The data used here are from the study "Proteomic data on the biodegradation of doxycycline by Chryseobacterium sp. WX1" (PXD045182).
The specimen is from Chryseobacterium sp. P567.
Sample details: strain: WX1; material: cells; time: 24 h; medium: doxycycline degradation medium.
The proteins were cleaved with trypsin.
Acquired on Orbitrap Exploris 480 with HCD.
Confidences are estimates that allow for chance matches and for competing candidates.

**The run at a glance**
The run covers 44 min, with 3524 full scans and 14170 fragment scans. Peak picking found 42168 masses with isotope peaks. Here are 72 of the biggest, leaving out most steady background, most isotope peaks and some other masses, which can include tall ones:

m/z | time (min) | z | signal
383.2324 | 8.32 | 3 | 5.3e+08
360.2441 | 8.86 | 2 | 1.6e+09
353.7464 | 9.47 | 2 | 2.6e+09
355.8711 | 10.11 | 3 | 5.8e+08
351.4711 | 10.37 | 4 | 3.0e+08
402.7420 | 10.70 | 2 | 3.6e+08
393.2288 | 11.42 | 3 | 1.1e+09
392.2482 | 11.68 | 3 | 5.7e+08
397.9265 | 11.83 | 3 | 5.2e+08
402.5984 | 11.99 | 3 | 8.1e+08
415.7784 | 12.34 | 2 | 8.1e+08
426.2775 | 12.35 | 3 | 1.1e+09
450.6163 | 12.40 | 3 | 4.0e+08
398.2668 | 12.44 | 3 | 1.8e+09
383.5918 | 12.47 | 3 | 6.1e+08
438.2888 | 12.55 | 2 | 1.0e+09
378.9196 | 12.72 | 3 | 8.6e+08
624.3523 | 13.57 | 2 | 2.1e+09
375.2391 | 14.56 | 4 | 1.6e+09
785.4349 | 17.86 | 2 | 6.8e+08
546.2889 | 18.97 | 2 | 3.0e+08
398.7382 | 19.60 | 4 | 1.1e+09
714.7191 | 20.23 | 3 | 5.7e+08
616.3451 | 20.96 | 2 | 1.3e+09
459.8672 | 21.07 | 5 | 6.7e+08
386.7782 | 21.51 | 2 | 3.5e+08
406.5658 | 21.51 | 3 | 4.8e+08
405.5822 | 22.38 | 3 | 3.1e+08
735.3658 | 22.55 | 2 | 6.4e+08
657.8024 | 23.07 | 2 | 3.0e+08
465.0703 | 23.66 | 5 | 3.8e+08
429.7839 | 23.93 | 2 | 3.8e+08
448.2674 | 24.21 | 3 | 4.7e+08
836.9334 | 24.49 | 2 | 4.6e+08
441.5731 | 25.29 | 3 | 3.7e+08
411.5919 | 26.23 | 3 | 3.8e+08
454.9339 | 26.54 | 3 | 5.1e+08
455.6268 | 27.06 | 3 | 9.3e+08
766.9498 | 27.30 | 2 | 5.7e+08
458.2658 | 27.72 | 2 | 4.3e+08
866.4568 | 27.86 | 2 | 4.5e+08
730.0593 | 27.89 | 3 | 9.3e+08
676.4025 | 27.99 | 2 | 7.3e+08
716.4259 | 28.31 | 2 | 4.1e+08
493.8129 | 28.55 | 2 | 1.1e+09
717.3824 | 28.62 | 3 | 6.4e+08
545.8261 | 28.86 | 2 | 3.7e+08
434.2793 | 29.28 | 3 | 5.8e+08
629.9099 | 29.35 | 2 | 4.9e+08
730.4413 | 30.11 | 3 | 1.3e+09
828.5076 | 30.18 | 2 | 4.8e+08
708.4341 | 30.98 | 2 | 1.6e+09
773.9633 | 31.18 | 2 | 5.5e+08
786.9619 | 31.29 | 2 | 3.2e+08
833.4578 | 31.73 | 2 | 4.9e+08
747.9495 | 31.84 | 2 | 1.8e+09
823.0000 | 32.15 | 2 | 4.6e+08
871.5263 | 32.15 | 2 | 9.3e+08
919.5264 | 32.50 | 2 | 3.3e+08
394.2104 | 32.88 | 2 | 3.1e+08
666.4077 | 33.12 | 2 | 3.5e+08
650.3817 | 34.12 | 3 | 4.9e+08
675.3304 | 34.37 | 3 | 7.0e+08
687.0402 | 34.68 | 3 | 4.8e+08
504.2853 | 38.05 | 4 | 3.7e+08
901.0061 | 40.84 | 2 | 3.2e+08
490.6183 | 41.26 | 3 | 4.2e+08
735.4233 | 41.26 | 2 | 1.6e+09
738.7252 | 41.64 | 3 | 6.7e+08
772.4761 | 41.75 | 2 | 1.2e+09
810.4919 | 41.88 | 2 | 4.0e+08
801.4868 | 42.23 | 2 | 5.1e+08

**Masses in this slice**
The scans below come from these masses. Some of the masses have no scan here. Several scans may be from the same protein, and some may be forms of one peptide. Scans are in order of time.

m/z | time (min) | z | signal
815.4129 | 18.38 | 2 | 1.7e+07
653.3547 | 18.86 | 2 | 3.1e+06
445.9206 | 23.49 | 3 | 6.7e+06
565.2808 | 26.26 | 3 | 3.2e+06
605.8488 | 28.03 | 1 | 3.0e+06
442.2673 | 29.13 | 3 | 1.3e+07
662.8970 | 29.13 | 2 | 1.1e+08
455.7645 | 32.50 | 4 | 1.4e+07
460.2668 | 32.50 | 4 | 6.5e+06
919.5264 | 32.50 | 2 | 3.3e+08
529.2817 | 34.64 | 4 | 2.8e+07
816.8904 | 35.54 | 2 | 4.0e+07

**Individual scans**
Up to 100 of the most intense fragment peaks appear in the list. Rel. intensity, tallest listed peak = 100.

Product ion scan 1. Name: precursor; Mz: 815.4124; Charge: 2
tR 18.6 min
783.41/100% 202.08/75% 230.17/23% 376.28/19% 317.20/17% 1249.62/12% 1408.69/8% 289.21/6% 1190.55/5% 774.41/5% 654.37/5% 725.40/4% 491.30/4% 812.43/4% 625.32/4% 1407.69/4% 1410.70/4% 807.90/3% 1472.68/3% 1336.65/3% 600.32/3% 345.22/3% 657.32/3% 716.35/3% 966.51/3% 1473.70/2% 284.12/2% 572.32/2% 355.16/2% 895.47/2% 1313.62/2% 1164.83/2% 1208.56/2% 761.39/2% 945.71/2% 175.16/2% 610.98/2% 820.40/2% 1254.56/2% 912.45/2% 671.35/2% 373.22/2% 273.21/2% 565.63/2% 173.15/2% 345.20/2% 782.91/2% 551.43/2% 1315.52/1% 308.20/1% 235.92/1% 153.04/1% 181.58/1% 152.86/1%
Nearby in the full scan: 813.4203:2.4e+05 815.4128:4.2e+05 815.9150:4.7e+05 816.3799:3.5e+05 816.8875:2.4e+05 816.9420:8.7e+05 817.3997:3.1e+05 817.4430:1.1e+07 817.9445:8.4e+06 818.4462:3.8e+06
Proposed peptides:
1. (+229.16)-SPGEAM(+15.99)SAYDK(+229.16): 0.99
From: Tetratricopeptide repeat protein (EU348_01945, A0A411DI06, Chryseobacterium indologenes)
Peak labels:
376.28 → y1
491.30 → y2
654.37 → y3
725.40 → y4
812.43 → y5
1313.62 → y10
657.32 → y10 2+
317.20 → b1
600.32 → b4
671.35 → b5
1254.56 → b10
895.47 → y6-CH4SO
966.51 → y7-CH4SO
1249.62 → y10-CH4SO
625.32 → y10-CH4SO 2+
1190.55 → b10-CH4SO
289.21 → a1
572.32 → a4
783.41 → precursor-CH4SO 2+
230.17 → whole tag

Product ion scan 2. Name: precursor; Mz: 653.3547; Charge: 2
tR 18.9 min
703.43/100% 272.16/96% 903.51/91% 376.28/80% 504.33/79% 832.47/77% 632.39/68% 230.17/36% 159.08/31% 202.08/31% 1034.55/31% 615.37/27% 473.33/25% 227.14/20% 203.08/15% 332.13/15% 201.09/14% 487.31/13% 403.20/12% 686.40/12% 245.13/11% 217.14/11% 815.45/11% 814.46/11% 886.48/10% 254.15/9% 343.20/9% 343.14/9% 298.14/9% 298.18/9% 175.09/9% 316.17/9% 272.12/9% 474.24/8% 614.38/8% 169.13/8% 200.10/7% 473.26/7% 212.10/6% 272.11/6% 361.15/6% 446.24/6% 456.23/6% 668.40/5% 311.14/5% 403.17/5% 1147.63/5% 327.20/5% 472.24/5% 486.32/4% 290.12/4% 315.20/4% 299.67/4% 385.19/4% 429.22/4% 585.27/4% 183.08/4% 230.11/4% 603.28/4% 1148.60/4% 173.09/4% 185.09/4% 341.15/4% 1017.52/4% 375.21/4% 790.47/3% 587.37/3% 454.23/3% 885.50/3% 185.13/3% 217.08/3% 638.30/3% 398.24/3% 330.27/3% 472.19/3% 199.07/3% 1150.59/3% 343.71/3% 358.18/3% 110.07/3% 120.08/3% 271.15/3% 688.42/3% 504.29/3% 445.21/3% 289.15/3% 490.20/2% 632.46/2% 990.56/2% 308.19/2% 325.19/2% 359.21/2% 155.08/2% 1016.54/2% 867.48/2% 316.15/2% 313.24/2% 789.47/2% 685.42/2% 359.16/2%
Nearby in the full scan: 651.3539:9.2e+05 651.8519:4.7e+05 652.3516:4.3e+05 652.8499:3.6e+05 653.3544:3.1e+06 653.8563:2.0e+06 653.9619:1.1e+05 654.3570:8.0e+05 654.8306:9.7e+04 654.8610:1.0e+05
Proposed peptides:
1. SALMAEAQQK(+229.16): 0.99
From: Tetratricopeptide repeat protein (EU348_01945, A0A411DI06, Chryseobacterium indologenes)
Peak labels:
376.28 → y1
504.33 → y2
632.39 → y3
703.43 → y4
832.47 → y5
903.51 → y6
1034.55 → y7
1147.63 → y8
159.08 → b2
272.16 → b3
403.20 → b4
474.24 → b5
603.28 → b6
486.32 → y2-H2O
487.31 → y2-NH3
614.38 → y3-H2O
615.37 → y3-NH3
685.42 → y4-H2O
686.40 → y4-NH3
814.46 → y5-H2O
815.45 → y5-NH3
885.50 → y6-H2O
886.48 → y6-NH3
1016.54 → y7-H2O
1017.52 → y7-NH3
254.15 → b3-H2O
385.19 → b4-H2O
456.23 → b5-H2O
585.27 → b6-H2O
375.21 → a4
446.24 → a5
173.09 → AE-CO internal
175.09 → MA-CO internal
183.08 → AE-H2O internal
185.13 → AL internal
200.10 → AQ internal
201.09 → AE internal
203.08 → MA internal
217.14 → LM-CO internal
245.13 → LM internal
272.12 → AEA internal
316.17 → ALM internal
332.13 → MAE internal
403.17 → MAEA internal
445.21 → LMAE internal
230.17 → whole tag

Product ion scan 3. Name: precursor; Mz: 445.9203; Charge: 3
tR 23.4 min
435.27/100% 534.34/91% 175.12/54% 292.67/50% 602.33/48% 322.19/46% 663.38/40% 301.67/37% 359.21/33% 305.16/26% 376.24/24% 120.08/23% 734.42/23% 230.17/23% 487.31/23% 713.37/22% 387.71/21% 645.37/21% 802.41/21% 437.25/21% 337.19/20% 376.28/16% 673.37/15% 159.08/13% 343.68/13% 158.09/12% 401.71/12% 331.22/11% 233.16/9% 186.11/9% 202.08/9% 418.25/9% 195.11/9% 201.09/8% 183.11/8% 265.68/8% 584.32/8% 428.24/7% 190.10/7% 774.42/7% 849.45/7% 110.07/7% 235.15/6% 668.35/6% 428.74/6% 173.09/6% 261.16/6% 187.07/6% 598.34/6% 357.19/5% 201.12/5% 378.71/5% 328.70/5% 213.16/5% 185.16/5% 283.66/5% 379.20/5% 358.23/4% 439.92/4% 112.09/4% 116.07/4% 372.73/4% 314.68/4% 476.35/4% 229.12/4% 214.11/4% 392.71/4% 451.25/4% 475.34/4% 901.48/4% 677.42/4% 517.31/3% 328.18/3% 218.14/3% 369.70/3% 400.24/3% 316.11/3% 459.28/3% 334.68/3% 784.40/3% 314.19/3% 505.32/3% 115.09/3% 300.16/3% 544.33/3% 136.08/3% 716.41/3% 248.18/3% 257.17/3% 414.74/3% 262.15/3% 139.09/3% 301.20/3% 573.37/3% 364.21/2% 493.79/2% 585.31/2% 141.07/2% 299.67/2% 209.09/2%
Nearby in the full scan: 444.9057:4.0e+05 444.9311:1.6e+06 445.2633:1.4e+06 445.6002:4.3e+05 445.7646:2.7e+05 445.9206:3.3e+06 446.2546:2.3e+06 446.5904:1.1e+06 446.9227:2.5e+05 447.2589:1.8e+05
Proposed peptides:
1. EK(+229.16)DAEVLFR: 0.99
From: Tetratricopeptide repeat protein (EU348_01945, A0A411DI06, Chryseobacterium indologenes)
Peak labels:
175.12 → y1
322.19 → y2
435.27 → y3
218.14 → y3 2+
534.34 → y4
663.38 → y5
734.42 → y6
849.45 → y7
487.31 → b2
602.33 → b3
301.67 → b3 2+
673.37 → b4
337.19 → b4 2+
802.41 → b5
401.71 → b5 2+
901.48 → b6
451.25 → b6 2+
158.09 → y1-NH3
305.16 → y2-NH3
418.25 → y3-NH3
517.31 → y4-NH3
645.37 → y5-H2O
716.41 → y6-H2O
235.15 → b2-H2O 2+
584.32 → b3-H2O
585.31 → b3-NH3
292.67 → b3-H2O 2+
328.18 → b4-H2O 2+
784.40 → b5-H2O
392.71 → b5-H2O 2+
774.42 → a5
439.92 → precursor-H2O 3+
159.08 → DA-CO internal
173.09 → AE-CO internal
185.16 → VL-CO internal
187.07 → DA internal
201.09 → AE internal
201.12 → EV-CO internal
213.16 → VL internal
229.12 → EV internal
233.16 → LF-CO internal
261.16 → LF internal
300.16 → AEV internal
316.11 → DAE internal
544.33 → K(+229.16)DA internal
112.09 → imm R-NH3
120.08 → imm F
230.17 → whole tag

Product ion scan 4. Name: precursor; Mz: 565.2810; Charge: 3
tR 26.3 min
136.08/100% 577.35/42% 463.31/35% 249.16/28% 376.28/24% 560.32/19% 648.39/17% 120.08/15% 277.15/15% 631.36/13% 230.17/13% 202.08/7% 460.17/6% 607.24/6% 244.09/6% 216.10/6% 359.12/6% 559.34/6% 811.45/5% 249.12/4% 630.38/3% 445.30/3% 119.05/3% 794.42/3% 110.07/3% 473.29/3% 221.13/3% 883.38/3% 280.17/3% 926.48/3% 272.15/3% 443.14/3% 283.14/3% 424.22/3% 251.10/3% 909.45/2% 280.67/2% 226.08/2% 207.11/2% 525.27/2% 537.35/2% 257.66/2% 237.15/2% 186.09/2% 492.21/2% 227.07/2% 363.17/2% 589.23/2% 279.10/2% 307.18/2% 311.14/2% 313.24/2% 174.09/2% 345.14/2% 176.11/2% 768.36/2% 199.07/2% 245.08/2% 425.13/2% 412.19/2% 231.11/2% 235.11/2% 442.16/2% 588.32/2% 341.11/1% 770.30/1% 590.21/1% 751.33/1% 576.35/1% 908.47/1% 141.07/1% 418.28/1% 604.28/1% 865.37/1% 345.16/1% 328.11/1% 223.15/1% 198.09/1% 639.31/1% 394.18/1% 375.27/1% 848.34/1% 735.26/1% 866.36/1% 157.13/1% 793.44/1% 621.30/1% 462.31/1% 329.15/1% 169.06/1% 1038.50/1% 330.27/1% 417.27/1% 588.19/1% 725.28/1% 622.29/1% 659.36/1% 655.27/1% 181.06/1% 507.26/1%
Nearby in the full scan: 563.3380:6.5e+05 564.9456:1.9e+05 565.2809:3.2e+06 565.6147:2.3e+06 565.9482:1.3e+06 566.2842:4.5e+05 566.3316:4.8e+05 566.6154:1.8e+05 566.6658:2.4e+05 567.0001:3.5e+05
Proposed peptides:
1. LYFTNEDYANSK(+229.16): 0.99
From: Tetratricopeptide repeat protein (EU348_01945, A0A411DI06, Chryseobacterium indologenes)
Peak labels:
376.28 → y1
463.31 → y2
577.35 → y3
648.39 → y4
811.45 → y5
926.48 → y6
277.15 → b2
424.22 → b3
525.27 → b4
639.31 → b5
768.36 → b6
883.38 → b7
445.30 → y2-H2O
223.15 → y2-H2O 2+
559.34 → y3-H2O
560.32 → y3-NH3
280.17 → y3-H2O 2+
280.67 → y3-NH3 2+
630.38 → y4-H2O
631.36 → y4-NH3
793.44 → y5-H2O
794.42 → y5-NH3
908.47 → y6-H2O
909.45 → y6-NH3
1038.50 → y7-NH3
507.26 → b4-H2O
621.30 → b5-H2O
622.29 → b5-NH3
751.33 → b6-NH3
865.37 → b7-H2O
866.36 → b7-NH3
249.16 → a2
186.09 → AN internal
198.09 → TN-H2O internal
207.11 → YA-CO internal
216.10 → TN internal
221.13 → FT-CO internal
226.08 → NE-H2O internal
227.07 → ED-H2O internal
231.11 → FT-H2O internal
235.11 → YA internal
244.09 → NE internal
245.08 → ED internal
249.12 → FT internal
251.10 → DY-CO internal
279.10 → DY internal
283.14 → YF-CO internal
311.14 → YF internal
341.11 → NED-H2O internal
345.14 → TNE internal
345.16 → FTN-H2O internal
359.12 → NED internal
363.17 → FTN internal
394.18 → YFT-H2O internal
412.19 → YFT internal
460.17 → TNED internal
492.21 → FTNE internal
120.08 → imm F
136.08 → imm Y
230.17 → whole tag

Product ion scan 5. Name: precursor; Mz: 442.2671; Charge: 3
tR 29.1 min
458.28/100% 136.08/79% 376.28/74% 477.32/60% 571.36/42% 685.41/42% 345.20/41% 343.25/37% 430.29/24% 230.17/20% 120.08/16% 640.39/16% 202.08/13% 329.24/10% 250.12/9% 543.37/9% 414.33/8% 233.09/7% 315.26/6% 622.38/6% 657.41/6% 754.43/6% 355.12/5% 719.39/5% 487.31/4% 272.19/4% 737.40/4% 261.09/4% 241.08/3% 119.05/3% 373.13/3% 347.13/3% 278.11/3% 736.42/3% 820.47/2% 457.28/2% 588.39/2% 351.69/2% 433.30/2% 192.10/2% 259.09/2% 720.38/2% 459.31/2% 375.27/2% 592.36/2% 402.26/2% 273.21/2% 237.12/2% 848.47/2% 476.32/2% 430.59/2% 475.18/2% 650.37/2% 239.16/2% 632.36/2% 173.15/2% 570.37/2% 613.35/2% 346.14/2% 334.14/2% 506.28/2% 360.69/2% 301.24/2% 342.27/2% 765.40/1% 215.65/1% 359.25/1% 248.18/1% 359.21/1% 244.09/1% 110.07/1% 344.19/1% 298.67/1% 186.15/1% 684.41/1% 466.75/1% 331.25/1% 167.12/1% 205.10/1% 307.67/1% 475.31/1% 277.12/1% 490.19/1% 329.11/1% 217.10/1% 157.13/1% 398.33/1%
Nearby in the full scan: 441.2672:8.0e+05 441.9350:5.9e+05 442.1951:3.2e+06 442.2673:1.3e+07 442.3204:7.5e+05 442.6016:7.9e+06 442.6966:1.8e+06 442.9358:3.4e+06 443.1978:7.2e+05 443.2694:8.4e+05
Proposed peptides:
1. (+229.16)-DLINYTK(+229.16): 0.99
From: Tetratricopeptide repeat protein (EU348_01945, A0A411DI06, Chryseobacterium indologenes)
Peak labels:
376.28 → y1
477.32 → y2
239.16 → y2 2+
640.39 → y3
754.43 → y4
345.20 → b1
458.28 → b2
571.36 → b3
685.41 → b4
848.47 → b5
359.25 → y1-NH3
459.31 → y2-H2O
622.38 → y3-H2O
736.42 → y4-H2O
737.40 → y4-NH3
430.29 → a2
543.37 → a3
657.41 → a4
820.47 → a5
250.12 → NY-CO internal
278.11 → NY internal
136.08 → imm Y
230.17 → whole tag

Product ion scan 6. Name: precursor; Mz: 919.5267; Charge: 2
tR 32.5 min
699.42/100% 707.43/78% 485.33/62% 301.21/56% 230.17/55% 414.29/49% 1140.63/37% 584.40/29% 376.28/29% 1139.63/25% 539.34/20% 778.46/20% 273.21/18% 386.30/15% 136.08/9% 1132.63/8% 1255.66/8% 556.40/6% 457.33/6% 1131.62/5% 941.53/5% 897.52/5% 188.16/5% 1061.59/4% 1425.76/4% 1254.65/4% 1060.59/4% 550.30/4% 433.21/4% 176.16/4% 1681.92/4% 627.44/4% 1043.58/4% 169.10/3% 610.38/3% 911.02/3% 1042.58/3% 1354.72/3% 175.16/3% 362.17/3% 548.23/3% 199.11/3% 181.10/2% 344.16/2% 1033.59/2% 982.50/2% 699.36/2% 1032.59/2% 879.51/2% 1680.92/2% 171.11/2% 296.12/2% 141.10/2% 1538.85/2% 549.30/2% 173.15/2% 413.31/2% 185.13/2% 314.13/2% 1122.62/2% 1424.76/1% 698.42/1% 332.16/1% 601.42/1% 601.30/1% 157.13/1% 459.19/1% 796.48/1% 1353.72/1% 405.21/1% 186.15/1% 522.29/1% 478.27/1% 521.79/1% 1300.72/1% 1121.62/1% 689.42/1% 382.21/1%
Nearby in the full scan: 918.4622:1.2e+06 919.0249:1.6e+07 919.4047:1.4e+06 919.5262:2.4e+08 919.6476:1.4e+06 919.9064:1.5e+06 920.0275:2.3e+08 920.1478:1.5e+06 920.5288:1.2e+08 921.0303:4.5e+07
Proposed peptides:
1. (+229.16)-AIAVDPTYAPAYK(+229.16): 0.99
From: Tetratricopeptide repeat protein (EU348_01945, A0A411DI06, Chryseobacterium indologenes)
Peak labels:
376.28 → y1
539.34 → y2
610.38 → y3
707.43 → y4
778.46 → y5
941.53 → y6
1042.58 → y7
521.79 → y7 2+
1139.63 → y8
1254.65 → y9
1353.72 → y10
1424.76 → y11
301.21 → b1
414.29 → b2
485.33 → b3
584.40 → b4
699.42 → b5
796.48 → b6
897.52 → b7
1060.59 → b8
1131.62 → b9
689.42 → y4-H2O
1121.62 → y8-H2O
879.51 → b7-H2O
273.21 → a1
386.30 → a2
457.33 → a3
556.40 → a4
1032.59 → a8
141.10 → AP-CO internal
157.13 → IA-CO internal
169.10 → AP internal
171.11 → AV internal
181.10 → PT-H2O internal
185.13 → IA internal
199.11 → PT internal
296.12 → DPT-H2O internal
314.13 → DPT internal
332.16 → YAP internal
344.16 → PTY-H2O internal
362.17 → PTY internal
433.21 → PTYA internal
601.30 → PTYAPA internal
136.08 → imm Y
230.17 → whole tag
522.29 → y7 2+ M+1
1033.59 → a8 M+1
1043.58 → y7 M+1
1061.59 → b8 M+1

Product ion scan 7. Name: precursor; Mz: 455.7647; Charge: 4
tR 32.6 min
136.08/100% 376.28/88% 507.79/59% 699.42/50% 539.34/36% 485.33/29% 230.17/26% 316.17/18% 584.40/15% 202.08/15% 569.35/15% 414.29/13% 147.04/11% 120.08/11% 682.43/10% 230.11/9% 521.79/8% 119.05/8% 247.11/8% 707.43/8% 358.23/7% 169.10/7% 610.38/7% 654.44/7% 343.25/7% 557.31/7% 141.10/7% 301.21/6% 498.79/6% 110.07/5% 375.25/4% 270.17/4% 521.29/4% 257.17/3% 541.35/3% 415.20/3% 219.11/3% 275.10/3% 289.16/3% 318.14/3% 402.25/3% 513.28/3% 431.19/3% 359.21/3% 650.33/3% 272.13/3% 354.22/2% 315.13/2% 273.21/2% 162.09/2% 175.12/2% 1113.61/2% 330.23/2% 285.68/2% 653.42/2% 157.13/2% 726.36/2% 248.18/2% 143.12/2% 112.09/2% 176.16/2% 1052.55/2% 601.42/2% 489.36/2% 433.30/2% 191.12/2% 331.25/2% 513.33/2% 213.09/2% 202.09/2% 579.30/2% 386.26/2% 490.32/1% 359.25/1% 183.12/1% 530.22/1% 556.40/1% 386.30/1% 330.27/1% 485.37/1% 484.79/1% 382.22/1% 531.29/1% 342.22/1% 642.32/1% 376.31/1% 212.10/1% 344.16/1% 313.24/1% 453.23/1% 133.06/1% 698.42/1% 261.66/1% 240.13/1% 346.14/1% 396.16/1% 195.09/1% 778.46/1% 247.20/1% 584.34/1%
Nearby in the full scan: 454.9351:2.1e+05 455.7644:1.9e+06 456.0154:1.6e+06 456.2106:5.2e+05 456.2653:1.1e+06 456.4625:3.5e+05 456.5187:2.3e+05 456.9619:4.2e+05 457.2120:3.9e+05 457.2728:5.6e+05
Against scan 6, this peptide measures about 18.01 Da lighter. Shared peaks include scan 6's b3, b4, b5, y1, y2, y3, y4 and y5. Moved by the same mass: scan 6's b9 to 1113.61.
Proposed peptides:
1. (+229.16)-AIAVDPT(-18.01)YAPAYK(+229.16): 0.90
From: Tetratricopeptide repeat protein (EU348_01945, A0A411DI06, Chryseobacterium indologenes)
Peak labels:
376.28 → y1
539.34 → y2
270.17 → y2 2+
610.38 → y3
707.43 → y4
354.22 → y4 2+
778.46 → y5
301.21 → b1
414.29 → b2
485.33 → b3
584.40 → b4
699.42 → b5
1113.61 → b9
359.25 → y1-NH3
261.66 → y2-NH3 2+
273.21 → a1
386.30 → a2
556.40 → a4
141.10 → AP-CO internal
169.10 → AP internal
213.09 → DP internal
219.11 → T(-18.01)Y-CO internal
240.13 → APA internal
247.11 → T(-18.01)Y internal
318.14 → T(-18.01)YA internal
344.16 → PT(-18.01)Y internal
415.20 → PT(-18.01)YA internal
136.08 → imm Y
230.17 → whole tag

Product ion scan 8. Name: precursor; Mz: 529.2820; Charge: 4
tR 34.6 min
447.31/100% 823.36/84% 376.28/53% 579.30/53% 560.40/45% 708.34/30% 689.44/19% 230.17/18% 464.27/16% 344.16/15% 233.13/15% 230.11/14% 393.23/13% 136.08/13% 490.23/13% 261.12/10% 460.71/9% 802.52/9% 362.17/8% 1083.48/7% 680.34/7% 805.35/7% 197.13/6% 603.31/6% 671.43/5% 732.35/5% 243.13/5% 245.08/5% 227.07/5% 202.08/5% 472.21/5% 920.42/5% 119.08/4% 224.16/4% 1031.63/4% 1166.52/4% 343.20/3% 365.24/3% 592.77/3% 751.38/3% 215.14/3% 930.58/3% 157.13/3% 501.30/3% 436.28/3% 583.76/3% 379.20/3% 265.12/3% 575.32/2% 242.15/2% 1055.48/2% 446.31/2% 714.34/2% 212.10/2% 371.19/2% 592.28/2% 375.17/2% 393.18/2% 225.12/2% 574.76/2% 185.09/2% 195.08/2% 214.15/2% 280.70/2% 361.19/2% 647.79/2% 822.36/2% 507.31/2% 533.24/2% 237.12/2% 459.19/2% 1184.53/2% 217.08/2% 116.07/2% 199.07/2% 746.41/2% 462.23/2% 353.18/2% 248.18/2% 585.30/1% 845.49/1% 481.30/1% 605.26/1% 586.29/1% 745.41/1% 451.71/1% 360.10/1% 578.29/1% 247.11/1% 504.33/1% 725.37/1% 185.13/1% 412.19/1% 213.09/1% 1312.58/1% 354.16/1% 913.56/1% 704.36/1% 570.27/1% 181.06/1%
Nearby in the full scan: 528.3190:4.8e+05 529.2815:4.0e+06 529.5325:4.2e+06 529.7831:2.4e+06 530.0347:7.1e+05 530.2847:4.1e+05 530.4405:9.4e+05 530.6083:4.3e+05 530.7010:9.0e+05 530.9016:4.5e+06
Proposed peptides:
1. (+229.16)-YADEDPYTQLEIAK(+229.16): 0.99
From: Tetratricopeptide repeat protein (EU348_01945, A0A411DI06, Chryseobacterium indologenes)
Peak labels:
376.28 → y1
447.31 → y2
224.16 → y2 2+
560.40 → y3
280.70 → y3 2+
689.44 → y4
802.52 → y5
930.58 → y6
1031.63 → y7
393.23 → b1
464.27 → b2
579.30 → b3
708.34 → b4
823.36 → b5
920.42 → b6
1083.48 → b7
1184.53 → b8
1312.58 → b9
671.43 → y4-H2O
913.56 → y6-NH3
507.31 → y7-H2O 2+
805.35 → b5-H2O
1166.52 → b8-H2O
365.24 → a1
436.28 → a2
680.34 → a4
1055.48 → a7
157.13 → IA-CO internal
185.09 → DP-CO internal
185.13 → IA internal
212.10 → TQ-H2O internal
213.09 → DP internal
214.15 → QL-CO internal
215.14 → LE-CO internal
217.08 → DE-CO internal
225.12 → LE-H2O internal
227.07 → DE-H2O internal
230.11 → TQ internal
233.13 → PY-CO internal
237.12 → YT-CO internal
242.15 → QL internal
243.13 → LE internal
245.08 → DE internal
247.11 → YT-H2O internal
261.12 → PY internal
265.12 → YT internal
343.20 → TQL internal
344.16 → PYT-H2O internal
353.18 → QLE-H2O internal
360.10 → DED internal
362.17 → PYT internal
371.19 → QLE internal
490.23 → PYTQ internal
603.31 → PYTQL internal
732.35 → PYTQLE internal
136.08 → imm Y
230.17 → whole tag

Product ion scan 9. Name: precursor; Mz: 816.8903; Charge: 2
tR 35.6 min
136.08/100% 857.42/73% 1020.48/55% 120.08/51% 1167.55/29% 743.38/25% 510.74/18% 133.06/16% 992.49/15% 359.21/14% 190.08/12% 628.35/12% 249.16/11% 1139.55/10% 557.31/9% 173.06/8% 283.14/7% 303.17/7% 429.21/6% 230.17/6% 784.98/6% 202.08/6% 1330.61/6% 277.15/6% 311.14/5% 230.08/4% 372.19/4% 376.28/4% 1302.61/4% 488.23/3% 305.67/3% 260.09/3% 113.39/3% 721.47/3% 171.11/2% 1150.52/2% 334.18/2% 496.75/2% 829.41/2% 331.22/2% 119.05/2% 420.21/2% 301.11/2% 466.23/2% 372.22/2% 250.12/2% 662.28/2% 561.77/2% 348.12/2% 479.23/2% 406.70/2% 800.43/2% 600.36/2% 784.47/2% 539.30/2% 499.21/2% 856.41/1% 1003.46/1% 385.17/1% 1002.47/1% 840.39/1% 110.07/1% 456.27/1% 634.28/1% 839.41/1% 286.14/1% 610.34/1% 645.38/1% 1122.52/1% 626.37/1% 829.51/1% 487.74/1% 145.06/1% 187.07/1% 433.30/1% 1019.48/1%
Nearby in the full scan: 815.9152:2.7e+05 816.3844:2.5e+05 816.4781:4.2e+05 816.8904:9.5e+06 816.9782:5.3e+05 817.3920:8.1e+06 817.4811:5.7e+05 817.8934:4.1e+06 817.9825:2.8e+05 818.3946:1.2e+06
Proposed peptides:
1. (+229.16)-EPSAENYFYLGN: 0.99
From: a variant or close relative of Tetratricopeptide repeat protein (EU348_01945, A0A411DI06, Chryseobacterium indologenes)
Peak labels:
133.06 → y1
190.08 → y2
303.17 → y3
466.23 → y4
359.21 → b1
456.27 → b2
743.38 → b5
857.42 → b6
1020.48 → b7
1167.55 → b8
1330.61 → b9
173.06 → y2-NH3
286.14 → y3-NH3
839.41 → b6-H2O
840.39 → b6-NH3
1002.47 → b7-H2O
1003.46 → b7-NH3
1150.52 → b8-NH3
331.22 → a1
992.49 → a7
1139.55 → a8
1302.61 → a9
171.11 → LG internal
249.16 → YL-CO internal
277.15 → YL internal
283.14 → YF-CO internal
311.14 → YF internal
334.18 → YLG internal
385.17 → PSAE internal
499.21 → PSAEN internal
662.28 → PSAENY internal
120.08 → imm F
136.08 → imm Y
230.17 → whole tag

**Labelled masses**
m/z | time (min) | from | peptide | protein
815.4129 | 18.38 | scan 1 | (+229.16)-SPGEAM(+15.99)SAYDK(+229.16) | Tetratricopeptide repeat protein (A0A411DI06)
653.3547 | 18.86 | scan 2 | SALMAEAQQK(+229.16) | Tetratricopeptide repeat protein (A0A411DI06)
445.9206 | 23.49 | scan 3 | EK(+229.16)DAEVLFR | Tetratricopeptide repeat protein (A0A411DI06)
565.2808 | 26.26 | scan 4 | LYFTNEDYANSK(+229.16) | Tetratricopeptide repeat protein (A0A411DI06)
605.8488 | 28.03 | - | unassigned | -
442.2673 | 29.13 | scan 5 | (+229.16)-DLINYTK(+229.16) | Tetratricopeptide repeat protein (A0A411DI06)
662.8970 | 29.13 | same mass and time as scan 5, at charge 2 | (+229.16)-DLINYTK(+229.16) | Tetratricopeptide repeat protein (A0A411DI06)
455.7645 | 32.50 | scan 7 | (+229.16)-AIAVDPT(-18.01)YAPAYK(+229.16) | Tetratricopeptide repeat protein (A0A411DI06)
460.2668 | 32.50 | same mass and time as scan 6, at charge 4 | (+229.16)-AIAVDPTYAPAYK(+229.16) | Tetratricopeptide repeat protein (A0A411DI06)
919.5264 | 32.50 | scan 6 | (+229.16)-AIAVDPTYAPAYK(+229.16) | Tetratricopeptide repeat protein (A0A411DI06)
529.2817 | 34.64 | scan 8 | (+229.16)-YADEDPYTQLEIAK(+229.16) | Tetratricopeptide repeat protein (A0A411DI06)
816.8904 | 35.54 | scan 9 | (+229.16)-EPSAENYFYLGN | a variant or close relative of Tetratricopeptide repeat protein (A0A411DI06)

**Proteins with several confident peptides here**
- Scans 1, 2, 3, 4, 5, 6, 7, 8 and 9: 8 peptides of Tetratricopeptide repeat protein (EU348_01945, A0A411DI06, Chryseobacterium indologenes) or of its close relatives.